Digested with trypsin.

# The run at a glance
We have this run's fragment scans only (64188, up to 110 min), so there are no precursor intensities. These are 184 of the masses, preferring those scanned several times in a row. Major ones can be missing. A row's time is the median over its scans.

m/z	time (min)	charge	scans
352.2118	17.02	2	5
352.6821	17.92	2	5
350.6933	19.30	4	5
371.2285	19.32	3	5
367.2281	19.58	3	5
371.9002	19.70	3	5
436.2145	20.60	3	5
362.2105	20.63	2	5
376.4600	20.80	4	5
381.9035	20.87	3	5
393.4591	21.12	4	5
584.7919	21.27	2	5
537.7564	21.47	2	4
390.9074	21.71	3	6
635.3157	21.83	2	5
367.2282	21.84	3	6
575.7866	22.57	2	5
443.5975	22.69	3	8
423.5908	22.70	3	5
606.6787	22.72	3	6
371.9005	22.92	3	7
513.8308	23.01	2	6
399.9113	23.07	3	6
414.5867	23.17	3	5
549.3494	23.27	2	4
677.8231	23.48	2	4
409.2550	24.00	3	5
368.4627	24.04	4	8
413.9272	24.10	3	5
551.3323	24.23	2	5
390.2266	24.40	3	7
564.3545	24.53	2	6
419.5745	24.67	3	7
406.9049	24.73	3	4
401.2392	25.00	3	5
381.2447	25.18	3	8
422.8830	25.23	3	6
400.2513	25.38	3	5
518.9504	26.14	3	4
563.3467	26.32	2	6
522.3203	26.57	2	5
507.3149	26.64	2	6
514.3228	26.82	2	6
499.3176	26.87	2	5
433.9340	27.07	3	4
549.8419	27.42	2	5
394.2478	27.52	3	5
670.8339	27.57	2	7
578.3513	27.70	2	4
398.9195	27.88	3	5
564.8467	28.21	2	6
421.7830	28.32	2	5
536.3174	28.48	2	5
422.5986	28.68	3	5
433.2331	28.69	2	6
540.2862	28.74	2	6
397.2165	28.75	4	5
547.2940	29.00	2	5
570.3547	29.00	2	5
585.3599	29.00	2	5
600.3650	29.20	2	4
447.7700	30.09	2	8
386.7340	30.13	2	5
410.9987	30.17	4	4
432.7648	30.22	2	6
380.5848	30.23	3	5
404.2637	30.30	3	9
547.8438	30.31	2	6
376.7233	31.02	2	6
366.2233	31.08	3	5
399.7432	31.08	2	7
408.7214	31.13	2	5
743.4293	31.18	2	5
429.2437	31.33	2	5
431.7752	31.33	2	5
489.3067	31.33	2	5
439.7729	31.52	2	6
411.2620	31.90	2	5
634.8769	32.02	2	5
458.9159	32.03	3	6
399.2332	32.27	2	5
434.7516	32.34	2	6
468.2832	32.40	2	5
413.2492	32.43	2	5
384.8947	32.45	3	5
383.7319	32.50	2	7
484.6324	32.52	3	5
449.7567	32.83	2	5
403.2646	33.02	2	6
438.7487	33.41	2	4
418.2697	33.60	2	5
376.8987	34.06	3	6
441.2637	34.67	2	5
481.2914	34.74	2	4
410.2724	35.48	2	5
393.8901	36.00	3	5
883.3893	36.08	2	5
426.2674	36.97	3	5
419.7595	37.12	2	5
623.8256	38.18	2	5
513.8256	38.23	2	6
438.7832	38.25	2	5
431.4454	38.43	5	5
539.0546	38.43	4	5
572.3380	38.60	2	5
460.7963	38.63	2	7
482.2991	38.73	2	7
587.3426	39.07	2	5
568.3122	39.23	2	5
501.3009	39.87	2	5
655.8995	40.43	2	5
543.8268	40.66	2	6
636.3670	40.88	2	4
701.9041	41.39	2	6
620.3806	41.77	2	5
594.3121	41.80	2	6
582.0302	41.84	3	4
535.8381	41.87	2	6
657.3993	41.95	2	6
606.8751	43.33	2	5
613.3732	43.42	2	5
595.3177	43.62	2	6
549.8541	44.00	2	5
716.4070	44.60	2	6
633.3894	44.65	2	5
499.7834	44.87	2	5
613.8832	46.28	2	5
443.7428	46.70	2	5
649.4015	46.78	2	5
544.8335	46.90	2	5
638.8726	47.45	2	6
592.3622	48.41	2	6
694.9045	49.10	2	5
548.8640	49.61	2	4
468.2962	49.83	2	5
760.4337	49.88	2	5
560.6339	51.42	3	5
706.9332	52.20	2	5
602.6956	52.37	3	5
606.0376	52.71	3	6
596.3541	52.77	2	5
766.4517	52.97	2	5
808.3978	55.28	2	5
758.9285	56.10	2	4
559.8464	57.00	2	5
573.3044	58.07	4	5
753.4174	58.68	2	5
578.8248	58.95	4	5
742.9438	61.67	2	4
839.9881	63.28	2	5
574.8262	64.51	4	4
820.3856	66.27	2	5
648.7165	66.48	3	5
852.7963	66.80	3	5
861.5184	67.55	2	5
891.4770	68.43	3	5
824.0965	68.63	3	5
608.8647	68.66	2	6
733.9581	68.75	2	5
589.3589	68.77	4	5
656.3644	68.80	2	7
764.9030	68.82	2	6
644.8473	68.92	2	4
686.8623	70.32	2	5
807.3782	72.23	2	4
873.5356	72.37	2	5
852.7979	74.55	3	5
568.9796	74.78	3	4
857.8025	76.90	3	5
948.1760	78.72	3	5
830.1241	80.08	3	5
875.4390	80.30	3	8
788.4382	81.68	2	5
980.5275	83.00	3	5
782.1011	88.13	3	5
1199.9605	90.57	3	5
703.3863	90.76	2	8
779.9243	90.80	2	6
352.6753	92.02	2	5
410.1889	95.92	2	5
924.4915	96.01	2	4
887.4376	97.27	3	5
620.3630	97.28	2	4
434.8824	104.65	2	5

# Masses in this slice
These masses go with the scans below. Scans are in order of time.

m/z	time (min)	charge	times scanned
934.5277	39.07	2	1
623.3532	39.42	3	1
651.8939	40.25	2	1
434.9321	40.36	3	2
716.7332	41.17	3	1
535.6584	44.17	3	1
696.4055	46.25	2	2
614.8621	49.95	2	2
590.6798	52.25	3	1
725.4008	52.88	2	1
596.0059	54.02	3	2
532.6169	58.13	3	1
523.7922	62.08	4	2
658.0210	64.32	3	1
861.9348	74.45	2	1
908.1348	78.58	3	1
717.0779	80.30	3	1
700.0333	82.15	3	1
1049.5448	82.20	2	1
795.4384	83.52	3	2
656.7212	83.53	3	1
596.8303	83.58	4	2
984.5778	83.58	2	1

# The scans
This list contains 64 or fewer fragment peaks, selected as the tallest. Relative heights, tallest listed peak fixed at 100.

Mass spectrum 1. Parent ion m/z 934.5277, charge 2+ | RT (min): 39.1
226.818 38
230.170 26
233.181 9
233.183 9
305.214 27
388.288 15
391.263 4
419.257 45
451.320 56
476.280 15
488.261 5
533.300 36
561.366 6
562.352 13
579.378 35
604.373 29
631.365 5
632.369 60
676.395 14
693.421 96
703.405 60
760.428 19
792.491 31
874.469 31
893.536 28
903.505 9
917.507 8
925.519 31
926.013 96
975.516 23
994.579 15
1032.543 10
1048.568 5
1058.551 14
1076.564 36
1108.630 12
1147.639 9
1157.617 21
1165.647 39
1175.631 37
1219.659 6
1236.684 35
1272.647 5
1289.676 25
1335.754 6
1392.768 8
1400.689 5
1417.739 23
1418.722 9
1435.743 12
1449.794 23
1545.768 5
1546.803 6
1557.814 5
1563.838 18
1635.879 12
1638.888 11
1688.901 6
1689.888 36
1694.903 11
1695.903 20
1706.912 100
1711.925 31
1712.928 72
Assignments:
451.320 y1
579.378 y2
693.421 y3
792.491 y4
893.536 y5
994.579 y6
1108.630 y7
1165.647 y8
1236.684 y9
1335.754 y10
1392.768 y11
1449.794 y12
419.257 b1
476.280 b2
533.300 b3
632.369 b4
703.405 b5
760.428 b6
874.469 b7
975.516 b8
1076.564 b9
1175.631 b10
1289.676 b11
1417.739 b12
561.366 y2-H2O
562.352 y2-NH3
676.395 y3-NH3
1147.639 y8-H2O
1219.659 y9-NH3
1058.551 b9-H2O
1157.617 b10-H2O
1272.647 b11-NH3
391.263 a1
604.373 a4
1048.568 a9
925.519 precursor-H2O++
926.013 precursor-NH3++
305.214 intact tag
Possible peptides:
1. (+304.21)-NGGVAGNTTVNQK(+304.21): near certain

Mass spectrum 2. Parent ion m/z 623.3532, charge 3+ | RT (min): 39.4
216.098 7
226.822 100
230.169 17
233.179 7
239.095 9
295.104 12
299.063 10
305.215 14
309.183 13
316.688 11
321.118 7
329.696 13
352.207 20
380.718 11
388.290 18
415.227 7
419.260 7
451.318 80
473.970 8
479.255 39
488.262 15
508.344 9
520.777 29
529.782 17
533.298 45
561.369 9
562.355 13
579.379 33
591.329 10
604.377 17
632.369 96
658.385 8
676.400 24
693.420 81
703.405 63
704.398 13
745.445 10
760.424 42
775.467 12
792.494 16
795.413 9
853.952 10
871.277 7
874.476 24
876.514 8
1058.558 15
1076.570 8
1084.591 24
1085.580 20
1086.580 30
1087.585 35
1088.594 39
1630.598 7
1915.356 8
Same neutral mass as scan 1, at another charge and at about the same time. Recurring here: that scan's b5, b6, b7, b9, y1, y2, y3 and y4.
Assignments:
451.318 y1
579.379 y2
693.420 y3
792.494 y4
419.260 b1
533.298 b3
632.369 b4
703.405 b5
760.424 b6
874.476 b7
1076.570 b9
561.369 y2-H2O
562.355 y2-NH3
676.400 y3-NH3
775.467 y4-NH3
876.514 y5-NH3
1058.558 b9-H2O
604.377 a4
216.098 int. NT
305.215 intact tag
Possible peptides:
1. (+304.21)-NGGVAGNTTVNQK(+304.21): near certain

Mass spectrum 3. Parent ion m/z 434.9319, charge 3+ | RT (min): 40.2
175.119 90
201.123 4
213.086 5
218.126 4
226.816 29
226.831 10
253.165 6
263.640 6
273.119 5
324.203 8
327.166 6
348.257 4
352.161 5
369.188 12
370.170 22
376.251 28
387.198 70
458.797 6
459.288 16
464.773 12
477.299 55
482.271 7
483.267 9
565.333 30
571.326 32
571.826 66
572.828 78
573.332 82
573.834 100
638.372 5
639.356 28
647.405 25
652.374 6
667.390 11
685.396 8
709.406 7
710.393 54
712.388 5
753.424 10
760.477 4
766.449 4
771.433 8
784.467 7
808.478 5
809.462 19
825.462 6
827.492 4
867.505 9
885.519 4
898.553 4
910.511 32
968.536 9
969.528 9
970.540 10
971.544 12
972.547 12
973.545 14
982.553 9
Assignments:
175.119 y1
387.198 y3
376.251 b1
477.299 b2
647.405 b4
458.797 b6++
273.119 y2-NH3
369.188 y3-H2O
370.170 y3-NH3
263.640 y4-NH3++
638.372 y5-H2O
639.356 y5-NH3
709.406 y6-H2O
710.393 y6-NH3
808.478 y7-H2O
809.462 y7-NH3
910.511 y8-NH3
459.288 b2-H2O
348.257 a1
201.123 int. TV
213.086 int. PD
482.271 int. LRPD
Possible peptides:
1. (+304.21)-ATVALRPDR: near certain

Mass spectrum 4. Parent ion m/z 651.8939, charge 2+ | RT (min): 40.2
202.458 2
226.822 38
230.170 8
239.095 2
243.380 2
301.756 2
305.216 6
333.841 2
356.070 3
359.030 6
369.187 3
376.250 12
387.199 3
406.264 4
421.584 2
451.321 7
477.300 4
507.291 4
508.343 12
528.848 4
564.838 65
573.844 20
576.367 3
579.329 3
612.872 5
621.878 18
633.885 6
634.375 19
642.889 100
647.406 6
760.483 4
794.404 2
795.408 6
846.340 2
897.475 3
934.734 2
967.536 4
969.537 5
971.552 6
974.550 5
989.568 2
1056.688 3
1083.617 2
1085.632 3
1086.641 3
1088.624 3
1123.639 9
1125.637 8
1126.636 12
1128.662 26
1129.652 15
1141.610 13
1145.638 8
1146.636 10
The same neutral mass as scan 3, at another charge and at about the same time. Recurring here: that scan's b1, b2, b4 and y3.
Assignments:
387.199 y3
376.250 b1
477.300 b2
576.367 b3
647.406 b4
760.483 b5
1128.662 b8
564.838 b8++
369.187 y3-H2O
642.889 precursor-H2O++
305.216 intact tag
Possible peptides:
1. (+304.21)-ATVALRPDR: near certain

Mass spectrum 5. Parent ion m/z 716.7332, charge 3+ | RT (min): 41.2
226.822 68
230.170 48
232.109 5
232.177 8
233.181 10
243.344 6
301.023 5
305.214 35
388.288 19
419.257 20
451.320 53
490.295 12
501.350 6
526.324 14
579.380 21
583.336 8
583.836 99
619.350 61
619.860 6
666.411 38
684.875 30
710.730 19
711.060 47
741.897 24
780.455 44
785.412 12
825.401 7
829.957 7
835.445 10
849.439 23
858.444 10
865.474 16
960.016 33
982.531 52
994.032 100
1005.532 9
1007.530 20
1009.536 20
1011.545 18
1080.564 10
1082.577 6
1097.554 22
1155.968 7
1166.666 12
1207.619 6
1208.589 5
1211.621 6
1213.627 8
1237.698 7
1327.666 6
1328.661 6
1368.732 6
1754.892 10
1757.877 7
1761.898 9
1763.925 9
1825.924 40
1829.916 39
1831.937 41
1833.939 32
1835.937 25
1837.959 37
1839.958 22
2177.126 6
Assignments:
451.320 y1
579.380 y2
666.411 y3
780.455 y4
982.531 y6
1097.554 y7
829.957 y9++
865.474 y10++
419.257 b1
490.295 b2
526.324 b4++
1166.666 b5
583.836 b5++
1237.698 b6
619.350 b6++
1368.732 b7
684.875 b7++
741.897 b8++
785.412 b9++
849.439 b10++
710.730 precursor-H2O+++
711.060 precursor-NH3+++
305.214 intact tag
Possible peptides:
1. (+304.21)-NAEK(+304.21)DAMNSQK(+304.21): near certain

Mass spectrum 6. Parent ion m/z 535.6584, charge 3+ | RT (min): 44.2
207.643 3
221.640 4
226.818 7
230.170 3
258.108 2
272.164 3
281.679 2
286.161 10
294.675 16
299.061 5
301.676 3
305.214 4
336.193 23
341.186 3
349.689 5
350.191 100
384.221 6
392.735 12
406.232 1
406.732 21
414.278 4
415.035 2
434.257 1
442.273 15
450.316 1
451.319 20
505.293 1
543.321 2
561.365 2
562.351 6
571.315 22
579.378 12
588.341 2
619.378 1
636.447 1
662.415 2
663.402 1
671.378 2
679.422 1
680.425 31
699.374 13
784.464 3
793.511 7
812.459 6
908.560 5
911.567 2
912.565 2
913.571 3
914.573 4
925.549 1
Assignments:
451.319 y1
579.378 y2
680.425 y3
793.511 y4
442.273 b1
221.640 b1++
571.315 b2
286.161 b2++
699.374 b3
350.191 b3++
812.459 b4
406.732 b4++
925.549 b5
561.365 y2-H2O
562.351 y2-NH3
281.679 y2-NH3++
662.415 y3-H2O
663.402 y3-NH3
341.186 b3-H2O++
414.278 a1
543.321 a2
671.378 a3
784.464 a4
258.108 int. EQ
305.214 intact tag
Possible peptides:
1. (+304.21)-HEQLITQK(+304.21): near certain

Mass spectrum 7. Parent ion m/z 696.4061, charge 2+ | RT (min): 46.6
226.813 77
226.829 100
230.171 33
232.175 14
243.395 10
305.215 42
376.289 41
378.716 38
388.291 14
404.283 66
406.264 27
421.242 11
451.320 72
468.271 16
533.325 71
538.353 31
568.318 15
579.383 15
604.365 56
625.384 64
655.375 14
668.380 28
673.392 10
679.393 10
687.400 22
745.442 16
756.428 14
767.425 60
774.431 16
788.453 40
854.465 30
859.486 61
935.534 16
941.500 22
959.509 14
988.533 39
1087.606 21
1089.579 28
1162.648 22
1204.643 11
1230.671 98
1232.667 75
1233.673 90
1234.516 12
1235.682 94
Assignments:
451.320 y1
538.353 y2
625.384 y3
788.453 y4
859.486 y5
988.533 y6
404.283 b1
533.325 b2
604.365 b3
767.425 b4
854.465 b5
941.500 b6
421.242 y5-H2O++
376.289 a1
687.400 precursor-H2O++
305.215 intact tag
Possible peptides:
1. (+304.21)-VEAYSSK(+304.21): near certain

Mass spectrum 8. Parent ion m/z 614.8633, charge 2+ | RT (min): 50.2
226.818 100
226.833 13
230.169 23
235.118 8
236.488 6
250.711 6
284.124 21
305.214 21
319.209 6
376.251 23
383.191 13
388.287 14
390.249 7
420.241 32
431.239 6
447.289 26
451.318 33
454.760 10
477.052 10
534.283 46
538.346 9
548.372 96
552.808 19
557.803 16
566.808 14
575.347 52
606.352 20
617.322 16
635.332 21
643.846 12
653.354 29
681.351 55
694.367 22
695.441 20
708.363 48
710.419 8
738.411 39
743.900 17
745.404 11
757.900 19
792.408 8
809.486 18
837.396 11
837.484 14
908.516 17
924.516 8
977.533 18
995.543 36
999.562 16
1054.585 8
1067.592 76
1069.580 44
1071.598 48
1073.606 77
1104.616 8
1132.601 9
Assignments: none made
Possible peptides: no reliable match

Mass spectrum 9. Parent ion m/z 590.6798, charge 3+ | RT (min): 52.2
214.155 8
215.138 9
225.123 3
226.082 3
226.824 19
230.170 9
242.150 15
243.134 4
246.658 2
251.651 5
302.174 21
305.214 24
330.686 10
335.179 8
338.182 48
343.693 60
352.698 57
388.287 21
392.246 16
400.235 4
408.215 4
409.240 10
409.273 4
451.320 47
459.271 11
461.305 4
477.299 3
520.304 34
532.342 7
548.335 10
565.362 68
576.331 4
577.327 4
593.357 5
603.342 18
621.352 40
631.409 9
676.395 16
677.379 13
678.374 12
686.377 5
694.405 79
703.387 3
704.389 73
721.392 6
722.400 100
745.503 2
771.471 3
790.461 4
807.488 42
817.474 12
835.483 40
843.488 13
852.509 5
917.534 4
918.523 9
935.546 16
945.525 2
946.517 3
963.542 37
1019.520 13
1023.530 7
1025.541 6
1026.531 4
Assignments:
451.320 y1
565.362 y2
694.405 y3
807.488 y4
935.546 y5
392.246 b1
520.304 b2
621.352 b3
722.400 b4
835.483 b5
963.542 b6
548.335 y2-NH3
676.395 y3-H2O
677.379 y3-NH3
790.461 y4-NH3
917.534 y5-H2O
918.523 y5-NH3
459.271 y5-H2O++
603.342 b3-H2O
704.389 b4-H2O
817.474 b5-H2O
945.525 b6-H2O
946.517 b6-NH3
593.357 a3
214.155 int. IQ-CO
215.138 int. TI
225.123 int. IE-H2O
242.150 int. IQ
243.134 int. IE
305.214 intact tag
Possible peptides:
1. (+304.21)-SQTTIQIENK(+304.21): near certain

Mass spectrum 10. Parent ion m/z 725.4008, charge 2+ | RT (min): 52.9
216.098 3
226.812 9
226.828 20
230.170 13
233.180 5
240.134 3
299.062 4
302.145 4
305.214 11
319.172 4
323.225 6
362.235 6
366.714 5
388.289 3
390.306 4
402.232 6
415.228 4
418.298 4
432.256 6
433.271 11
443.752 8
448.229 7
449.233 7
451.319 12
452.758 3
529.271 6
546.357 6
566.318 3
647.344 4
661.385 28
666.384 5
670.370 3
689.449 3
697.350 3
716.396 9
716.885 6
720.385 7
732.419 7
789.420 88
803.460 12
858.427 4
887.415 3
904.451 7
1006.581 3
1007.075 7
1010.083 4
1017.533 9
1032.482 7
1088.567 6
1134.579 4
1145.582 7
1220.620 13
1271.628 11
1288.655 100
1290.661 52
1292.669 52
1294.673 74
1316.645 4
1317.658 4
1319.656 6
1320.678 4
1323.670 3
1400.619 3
Assignments:
319.172 y3
432.256 y4
647.344 y6
789.420 y8
904.451 y9
1017.533 y10
1088.567 y11
362.235 b1
433.271 b2
546.357 b3
661.385 b4
732.419 b5
803.460 b6
302.145 y3-NH3
415.228 y4-NH3
529.271 y5-NH3
887.415 y9-NH3
716.396 precursor-H2O++
716.885 precursor-NH3++
305.214 intact tag
Possible peptides:
1. (+304.21)-GALDAATNLGSR: near certain

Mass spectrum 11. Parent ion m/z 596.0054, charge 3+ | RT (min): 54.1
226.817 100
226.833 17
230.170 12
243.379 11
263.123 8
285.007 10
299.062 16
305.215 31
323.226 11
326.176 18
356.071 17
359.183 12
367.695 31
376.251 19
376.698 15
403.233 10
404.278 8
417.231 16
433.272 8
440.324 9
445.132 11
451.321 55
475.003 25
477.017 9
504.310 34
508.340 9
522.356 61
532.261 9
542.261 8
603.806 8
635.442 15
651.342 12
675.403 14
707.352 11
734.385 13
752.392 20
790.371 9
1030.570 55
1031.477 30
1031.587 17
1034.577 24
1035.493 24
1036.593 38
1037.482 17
Assignments:
451.321 y1
522.356 y2
635.442 y3
376.251 b1
504.310 b2
651.342 b3
752.392 b4
734.385 b4-H2O
305.215 intact tag
Possible peptides:
1. (+304.21)-AQM(+15.99)TVNDALAK(+304.21): near certain

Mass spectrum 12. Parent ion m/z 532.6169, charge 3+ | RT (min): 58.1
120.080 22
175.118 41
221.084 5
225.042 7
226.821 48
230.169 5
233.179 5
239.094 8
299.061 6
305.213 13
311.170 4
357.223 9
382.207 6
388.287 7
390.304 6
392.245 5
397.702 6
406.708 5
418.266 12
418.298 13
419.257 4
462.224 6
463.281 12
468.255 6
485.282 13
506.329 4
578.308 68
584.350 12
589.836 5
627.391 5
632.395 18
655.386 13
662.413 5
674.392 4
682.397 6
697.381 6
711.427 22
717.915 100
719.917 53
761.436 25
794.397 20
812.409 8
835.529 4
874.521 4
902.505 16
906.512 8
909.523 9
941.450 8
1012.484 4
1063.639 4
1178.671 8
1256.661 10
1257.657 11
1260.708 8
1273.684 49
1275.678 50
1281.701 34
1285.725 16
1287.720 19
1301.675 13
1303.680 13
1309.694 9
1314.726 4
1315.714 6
Assignments:
175.118 y1
357.223 y3
485.282 y4
584.350 y5
655.386 y6
392.245 b1
463.281 b2
578.308 b3
812.409 b5
941.450 b6
1012.484 b7
468.255 y4-NH3
794.397 b5-H2O
311.170 int. VQT(-18.01)
382.207 int. AVQT(-18.01)
120.080 Imm-F
305.213 intact tag
Possible peptides:
1. (+304.21)-SADFSEAVQT(-18.01)VR: very likely

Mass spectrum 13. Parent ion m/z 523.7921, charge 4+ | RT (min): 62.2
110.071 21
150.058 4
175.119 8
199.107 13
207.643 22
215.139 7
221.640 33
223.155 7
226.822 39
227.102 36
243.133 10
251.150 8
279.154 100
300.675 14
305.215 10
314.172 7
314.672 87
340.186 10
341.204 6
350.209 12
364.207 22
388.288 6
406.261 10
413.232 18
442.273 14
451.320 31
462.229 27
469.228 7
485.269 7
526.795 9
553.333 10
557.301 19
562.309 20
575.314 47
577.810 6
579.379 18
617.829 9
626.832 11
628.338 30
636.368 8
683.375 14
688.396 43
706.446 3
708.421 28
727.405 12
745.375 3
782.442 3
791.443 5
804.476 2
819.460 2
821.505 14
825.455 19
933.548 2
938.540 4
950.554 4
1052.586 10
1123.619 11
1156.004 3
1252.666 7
Assignments:
175.119 y1
462.229 y4
575.314 y5
688.396 y6
825.455 y7
413.232 y7++
938.540 y8
1052.586 y10
526.795 y10++
1123.619 y11
562.309 y11++
1252.666 y12
626.832 y12++
683.375 y13++
442.273 b1
221.640 b1++
557.301 b2
279.154 b2++
628.338 b3
314.672 b3++
727.405 b4
364.207 b4++
485.269 b6++
577.810 b9++
617.829 y12-H2O++
215.139 int. LE-CO
223.155 int. LH-CO
243.133 int. LE
251.150 int. LH
314.172 int. LEA
110.071 Imm-H
305.215 intact tag
Possible peptides:
1. (+304.21)-HDAVLEAGGLHIIGTER: near certain

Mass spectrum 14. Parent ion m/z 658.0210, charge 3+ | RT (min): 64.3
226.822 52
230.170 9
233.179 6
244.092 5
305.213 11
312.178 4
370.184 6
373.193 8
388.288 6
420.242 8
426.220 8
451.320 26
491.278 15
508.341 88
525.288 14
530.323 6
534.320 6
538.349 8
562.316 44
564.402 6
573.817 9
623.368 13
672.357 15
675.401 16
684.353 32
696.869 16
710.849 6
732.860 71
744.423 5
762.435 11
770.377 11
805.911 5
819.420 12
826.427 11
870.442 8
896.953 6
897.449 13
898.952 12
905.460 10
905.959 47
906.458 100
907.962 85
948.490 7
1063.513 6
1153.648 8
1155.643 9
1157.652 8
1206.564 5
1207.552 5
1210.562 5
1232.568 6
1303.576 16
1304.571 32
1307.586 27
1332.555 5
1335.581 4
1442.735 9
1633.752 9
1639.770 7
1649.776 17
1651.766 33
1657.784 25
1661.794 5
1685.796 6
Assignments: none made
Possible peptides: unassigned

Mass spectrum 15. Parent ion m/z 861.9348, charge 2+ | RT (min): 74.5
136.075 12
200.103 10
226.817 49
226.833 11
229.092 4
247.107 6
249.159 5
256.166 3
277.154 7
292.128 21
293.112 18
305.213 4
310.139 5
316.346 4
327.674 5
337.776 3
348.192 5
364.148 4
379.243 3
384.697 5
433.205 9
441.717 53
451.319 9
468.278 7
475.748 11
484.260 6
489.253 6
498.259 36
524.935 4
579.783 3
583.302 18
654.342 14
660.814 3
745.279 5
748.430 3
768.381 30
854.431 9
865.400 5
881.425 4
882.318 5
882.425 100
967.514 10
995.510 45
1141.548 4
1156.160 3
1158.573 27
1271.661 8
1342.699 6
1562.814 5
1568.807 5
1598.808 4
Assignments:
310.139 y2
468.278 b1
583.302 b2
654.342 b3
768.381 b4
882.425 b5
995.510 b6
1158.573 b7
1271.661 b8
1342.699 b9
292.128 y2-H2O
293.112 y2-NH3
364.148 y3-NH3
865.400 b5-NH3
1141.548 b7-NH3
854.431 a5
967.514 a6
200.103 int. AQ
229.092 int. NN
249.159 int. IY-CO
256.166 int. LAA
277.154 int. IY
348.192 int. YLA
136.075 Imm-Y
305.213 intact tag
Possible peptides:
1. (+304.21)-YDANNIYLAAQY: near certain

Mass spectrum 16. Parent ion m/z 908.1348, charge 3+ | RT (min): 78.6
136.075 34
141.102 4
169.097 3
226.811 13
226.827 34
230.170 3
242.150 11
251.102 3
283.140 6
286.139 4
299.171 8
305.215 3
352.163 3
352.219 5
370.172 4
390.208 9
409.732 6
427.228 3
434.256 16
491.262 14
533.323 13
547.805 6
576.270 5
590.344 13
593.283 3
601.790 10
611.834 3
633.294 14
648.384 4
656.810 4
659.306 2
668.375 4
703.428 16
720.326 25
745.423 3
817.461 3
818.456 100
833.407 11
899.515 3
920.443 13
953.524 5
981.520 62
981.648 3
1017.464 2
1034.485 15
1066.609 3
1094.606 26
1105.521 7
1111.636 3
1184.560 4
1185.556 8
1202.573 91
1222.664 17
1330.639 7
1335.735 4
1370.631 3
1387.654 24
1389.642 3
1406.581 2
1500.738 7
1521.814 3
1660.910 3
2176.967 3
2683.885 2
Assignments:
390.208 y3
576.270 y5
633.294 y6
720.326 y7
833.407 y8
920.443 y9
1034.485 y10
1105.521 y11
1202.573 y12
601.790 y12++
1330.639 y13
1387.654 y14
1500.738 y15
434.256 b1
533.323 b2
590.344 b3
703.428 b4
818.456 b5
981.520 b6
1094.606 b7
1222.664 b8
1335.735 b9
1017.464 y10-NH3
1184.560 y12-H2O
1185.556 y12-NH3
593.283 y12-NH3++
656.810 y13-H2O++
1370.631 y14-NH3
953.524 a6
1066.609 a7
141.102 int. PA-CO
169.097 int. PA
242.150 int. LQ
283.140 int. GQP
286.139 int. GLD
299.171 int. QLG
370.172 int. PANS
427.228 int. QLGQ
136.075 Imm-Y
305.215 intact tag
Possible peptides:
1. (+304.21)-EVGLDYLQLGQPANSLSGGESQR: near certain

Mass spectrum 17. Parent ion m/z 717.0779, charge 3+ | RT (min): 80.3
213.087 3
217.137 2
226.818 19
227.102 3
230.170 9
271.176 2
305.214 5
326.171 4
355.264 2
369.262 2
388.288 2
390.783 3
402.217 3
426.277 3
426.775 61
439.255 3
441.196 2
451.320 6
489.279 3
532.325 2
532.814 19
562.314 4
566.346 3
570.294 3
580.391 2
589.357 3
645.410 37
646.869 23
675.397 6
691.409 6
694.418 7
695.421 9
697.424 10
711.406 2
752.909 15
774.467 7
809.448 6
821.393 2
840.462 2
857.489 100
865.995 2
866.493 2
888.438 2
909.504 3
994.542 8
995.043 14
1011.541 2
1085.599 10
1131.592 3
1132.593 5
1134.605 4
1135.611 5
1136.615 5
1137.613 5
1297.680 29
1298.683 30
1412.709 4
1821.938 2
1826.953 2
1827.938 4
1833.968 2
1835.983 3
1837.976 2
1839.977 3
Assignments:
532.325 y4
645.410 y5
857.489 y7
1085.599 y9
1297.680 y11
1412.709 y12
369.262 b1++
426.775 b2++
532.814 b4++
589.357 b5++
646.869 b6++
752.909 b8++
809.448 b9++
865.995 b10++
271.176 y2-NH3
402.217 y3-NH3
840.462 y7-NH3
711.406 precursor-NH3+++
213.087 int. DP
326.171 int. PDL
439.255 int. PDLL
441.196 int. DPDL
570.294 int. PDLLM
305.214 intact tag
866.493 b10++ isotope
1298.683 y11 isotope
Possible peptides:
1. (+304.21)-K(+304.21)DPDLDPDLLMLR: near certain

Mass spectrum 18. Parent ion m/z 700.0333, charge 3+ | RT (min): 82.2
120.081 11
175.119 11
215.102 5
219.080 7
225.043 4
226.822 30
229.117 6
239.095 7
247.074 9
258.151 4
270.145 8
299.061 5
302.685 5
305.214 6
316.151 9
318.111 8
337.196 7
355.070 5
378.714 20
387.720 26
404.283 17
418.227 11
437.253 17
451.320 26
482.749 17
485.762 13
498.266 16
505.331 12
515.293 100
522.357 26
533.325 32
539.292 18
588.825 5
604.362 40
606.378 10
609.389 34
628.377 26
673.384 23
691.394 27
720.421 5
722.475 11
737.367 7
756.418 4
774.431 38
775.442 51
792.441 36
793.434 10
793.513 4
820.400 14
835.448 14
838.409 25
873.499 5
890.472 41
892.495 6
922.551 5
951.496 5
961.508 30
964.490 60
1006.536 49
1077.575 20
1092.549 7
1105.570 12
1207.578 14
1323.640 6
Assignments:
175.119 y1
515.293 y5
258.151 y5++
628.377 y6
775.442 y7
890.472 y8
961.508 y9
1092.549 y10
1207.578 y11
404.283 b1
533.325 b2
604.362 b3
691.394 b4
792.441 b5
1006.536 b7
1323.640 b10
498.266 y5-NH3
673.384 b4-H2O
774.431 b5-H2O
873.499 b6-H2O
505.331 a2
215.102 int. VD
219.080 int. DM-CO
247.074 int. DM
270.145 int. PAT
316.151 int. TVD
318.111 int. DMA
120.081 Imm-F
305.214 intact tag
Possible peptides:
1. (+304.21)-VEASTVDMADFIPATAR: near certain

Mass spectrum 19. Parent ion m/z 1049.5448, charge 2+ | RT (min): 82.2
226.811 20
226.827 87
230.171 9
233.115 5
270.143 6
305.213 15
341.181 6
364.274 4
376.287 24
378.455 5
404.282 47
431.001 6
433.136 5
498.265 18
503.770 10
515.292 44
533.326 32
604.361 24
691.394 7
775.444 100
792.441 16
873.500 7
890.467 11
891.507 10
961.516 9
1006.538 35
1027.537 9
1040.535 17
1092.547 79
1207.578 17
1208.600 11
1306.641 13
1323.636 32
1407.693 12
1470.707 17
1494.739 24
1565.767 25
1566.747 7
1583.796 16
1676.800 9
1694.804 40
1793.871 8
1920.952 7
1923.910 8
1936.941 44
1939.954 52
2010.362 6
Same neutral mass as scan 18, in a different charge state and at about the same time. Recurring here: scan 18's b7, b10, y5, y7, y8, y9, y10 and y11.
Assignments:
515.292 y5
775.444 y7
890.467 y8
961.516 y9
1092.547 y10
1207.578 y11
1306.641 y12
1407.693 y13
1494.739 y14
1565.767 y15
1694.804 y16
404.282 b1
533.326 b2
604.361 b3
691.394 b4
792.441 b5
891.507 b6
1006.538 b7
1208.600 b9
1323.636 b10
1470.707 b11
1583.796 b12
498.265 y5-NH3
1676.800 y16-H2O
873.500 b6-H2O
376.287 a1
1040.535 precursor-H2O++
270.143 int. PAT
341.181 int. PATA
433.136 int. DMAD
305.213 intact tag
Possible peptides:
1. (+304.21)-VEASTVDMADFIPATAR: near certain

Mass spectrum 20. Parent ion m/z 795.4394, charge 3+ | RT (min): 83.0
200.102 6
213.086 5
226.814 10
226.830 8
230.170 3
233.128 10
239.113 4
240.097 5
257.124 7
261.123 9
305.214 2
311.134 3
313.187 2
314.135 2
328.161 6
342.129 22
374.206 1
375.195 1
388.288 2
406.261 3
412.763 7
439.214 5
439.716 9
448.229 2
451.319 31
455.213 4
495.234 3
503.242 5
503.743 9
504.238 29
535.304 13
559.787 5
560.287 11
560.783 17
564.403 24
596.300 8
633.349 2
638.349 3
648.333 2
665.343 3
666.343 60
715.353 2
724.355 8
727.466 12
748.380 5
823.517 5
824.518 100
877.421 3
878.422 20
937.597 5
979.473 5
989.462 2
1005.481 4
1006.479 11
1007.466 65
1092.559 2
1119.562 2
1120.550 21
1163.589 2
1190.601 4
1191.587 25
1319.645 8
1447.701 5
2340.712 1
Assignments:
451.319 y1
564.403 y2
727.466 y3
824.518 y4
412.763 y4++
937.597 y5
406.261 b1
535.304 b2
666.343 b3
878.422 b5
1007.466 b6
1120.550 b7
1191.587 b8
1319.645 b9
1447.701 b10
648.333 b3-H2O
989.462 b6-H2O
638.349 a3
979.473 a6
1092.559 a7
1163.589 a8
200.102 int. AQ
213.086 int. PD
233.128 int. PY-CO
257.124 int. QQ
261.123 int. PY
313.187 int. LAQ
328.161 int. AQQ
342.129 int. PDE
374.206 int. IPY
455.213 int. PDEL
305.214 intact tag
Possible peptides:
1. (+304.21)-TEMPDELAQQIPYIK(+304.21): near certain

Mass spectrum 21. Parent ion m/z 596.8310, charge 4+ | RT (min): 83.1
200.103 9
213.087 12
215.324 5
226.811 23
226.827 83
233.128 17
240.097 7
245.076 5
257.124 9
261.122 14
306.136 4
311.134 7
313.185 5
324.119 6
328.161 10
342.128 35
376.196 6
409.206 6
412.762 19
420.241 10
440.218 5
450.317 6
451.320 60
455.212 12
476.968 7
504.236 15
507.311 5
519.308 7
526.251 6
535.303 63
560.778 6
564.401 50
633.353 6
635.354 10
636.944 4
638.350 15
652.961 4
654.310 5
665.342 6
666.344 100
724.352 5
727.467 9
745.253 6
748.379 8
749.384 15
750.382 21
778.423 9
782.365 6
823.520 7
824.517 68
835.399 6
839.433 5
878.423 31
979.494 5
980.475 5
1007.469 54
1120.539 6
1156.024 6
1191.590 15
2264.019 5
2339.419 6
The same neutral mass as scan 20, at another charge and at about the same time. The peaks in common include that scan's b6, b7, b8, y1, y2, y3, y4 and y4++.
Assignments:
451.320 y1
564.401 y2
727.467 y3
824.517 y4
412.762 y4++
535.303 b2
666.344 b3
878.423 b5
1007.469 b6
1120.539 b7
1191.590 b8
507.311 a2
638.350 a3
200.103 int. AQ
213.087 int. PD
233.128 int. PY-CO
245.076 int. DE
257.124 int. QQ
261.122 int. PY
313.185 int. LAQ
324.119 int. PDE-H2O
328.161 int. AQQ
342.128 int. PDE
455.212 int. PDEL
526.251 int. PDELA
654.310 int. PDELAQ
Possible peptides:
1. (+304.21)-TEMPDELAQQIPYIK(+304.21): near certain

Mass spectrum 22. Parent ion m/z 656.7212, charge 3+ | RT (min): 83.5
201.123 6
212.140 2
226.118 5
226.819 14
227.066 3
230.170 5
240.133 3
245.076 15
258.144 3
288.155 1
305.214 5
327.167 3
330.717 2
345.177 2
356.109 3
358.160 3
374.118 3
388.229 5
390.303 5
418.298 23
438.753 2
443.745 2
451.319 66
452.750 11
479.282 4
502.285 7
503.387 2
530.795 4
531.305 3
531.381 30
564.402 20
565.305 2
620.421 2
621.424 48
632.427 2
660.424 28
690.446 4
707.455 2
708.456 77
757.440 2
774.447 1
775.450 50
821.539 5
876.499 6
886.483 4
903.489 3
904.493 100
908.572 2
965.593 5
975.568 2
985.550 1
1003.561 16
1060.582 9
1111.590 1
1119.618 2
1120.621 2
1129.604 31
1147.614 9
Assignments:
451.319 y1
564.402 y2
621.424 y3
708.456 y4
821.539 y5
908.572 y6
965.593 y7
418.298 b1
531.381 b2
660.424 b3
775.450 b4
904.493 b5
1003.561 b6
1060.582 b7
1147.614 b8
690.446 y4-H2O
757.440 b4-H2O
886.483 b5-H2O
985.550 b6-H2O
1129.604 b8-H2O
390.303 a1
503.387 a2
632.427 a3
876.499 a5
975.568 a6
1119.618 a8
201.123 int. SI
227.066 int. ED-H2O
240.133 int. GSI-H2O
245.076 int. ED
258.144 int. GSI
288.155 int. SIS
345.177 int. GSIS
356.109 int. EDE-H2O
358.160 int. IED
374.118 int. EDE
305.214 intact tag
1120.621 a8 isotope
Possible peptides:
1. (+304.21)-LIEDEVGSISGLK(+304.21): near certain

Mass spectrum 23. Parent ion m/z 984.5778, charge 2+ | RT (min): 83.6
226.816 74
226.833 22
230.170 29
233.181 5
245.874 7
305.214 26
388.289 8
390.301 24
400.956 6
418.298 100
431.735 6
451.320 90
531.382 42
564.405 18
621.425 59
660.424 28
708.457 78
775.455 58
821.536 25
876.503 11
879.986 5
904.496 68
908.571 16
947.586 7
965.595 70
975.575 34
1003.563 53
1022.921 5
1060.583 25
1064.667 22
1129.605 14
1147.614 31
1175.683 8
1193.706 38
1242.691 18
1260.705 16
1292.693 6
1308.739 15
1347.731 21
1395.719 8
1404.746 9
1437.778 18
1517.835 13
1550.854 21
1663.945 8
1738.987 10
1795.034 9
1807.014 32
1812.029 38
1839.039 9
The same neutral mass as scan 22, in a different charge state and at about the same time. The peaks in common include that scan's b8, y1, y2, y3, y4, y5, y6 and y7.
Assignments:
451.320 y1
564.405 y2
621.425 y3
708.457 y4
821.536 y5
908.571 y6
965.595 y7
1064.667 y8
1193.706 y9
1308.739 y10
1437.778 y11
1550.854 y12
418.298 b1
531.382 b2
660.424 b3
775.455 b4
904.496 b5
1003.563 b6
1060.583 b7
1147.614 b8
1260.705 b9
1347.731 b10
1404.746 b11
1517.835 b12
947.586 y7-H2O
1129.605 b8-H2O
1242.691 b9-H2O
390.301 a1
876.503 a5
975.575 precursor-H2O++
305.214 intact tag
Possible peptides:
1. (+304.21)-LIEDEVGSISGLK(+304.21): near certain

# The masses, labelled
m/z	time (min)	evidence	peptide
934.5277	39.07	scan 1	(+304.21)-NGGVAGNTTVNQK(+304.21)
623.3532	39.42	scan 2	(+304.21)-NGGVAGNTTVNQK(+304.21)
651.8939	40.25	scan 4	(+304.21)-ATVALRPDR
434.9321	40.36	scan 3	(+304.21)-ATVALRPDR
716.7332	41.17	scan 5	(+304.21)-NAEK(+304.21)DAMNSQK(+304.21)
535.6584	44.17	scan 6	(+304.21)-HEQLITQK(+304.21)
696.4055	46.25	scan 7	(+304.21)-VEAYSSK(+304.21)
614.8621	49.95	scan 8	unassigned
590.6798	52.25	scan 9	(+304.21)-SQTTIQIENK(+304.21)
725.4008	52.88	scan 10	(+304.21)-GALDAATNLGSR
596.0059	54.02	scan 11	(+304.21)-AQM(+15.99)TVNDALAK(+304.21)
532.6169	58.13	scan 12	(+304.21)-SADFSEAVQT(-18.01)VR
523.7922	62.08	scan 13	(+304.21)-HDAVLEAGGLHIIGTER
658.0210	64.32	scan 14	unassigned
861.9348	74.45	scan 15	(+304.21)-YDANNIYLAAQY
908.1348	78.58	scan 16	(+304.21)-EVGLDYLQLGQPANSLSGGESQR
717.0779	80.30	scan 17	(+304.21)-K(+304.21)DPDLDPDLLMLR
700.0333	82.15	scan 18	(+304.21)-VEASTVDMADFIPATAR
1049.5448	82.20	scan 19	(+304.21)-VEASTVDMADFIPATAR
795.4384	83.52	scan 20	(+304.21)-TEMPDELAQQIPYIK(+304.21)
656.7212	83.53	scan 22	(+304.21)-LIEDEVGSISGLK(+304.21)
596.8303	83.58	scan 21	(+304.21)-TEMPDELAQQIPYIK(+304.21)
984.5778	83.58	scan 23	(+304.21)-LIEDEVGSISGLK(+304.21)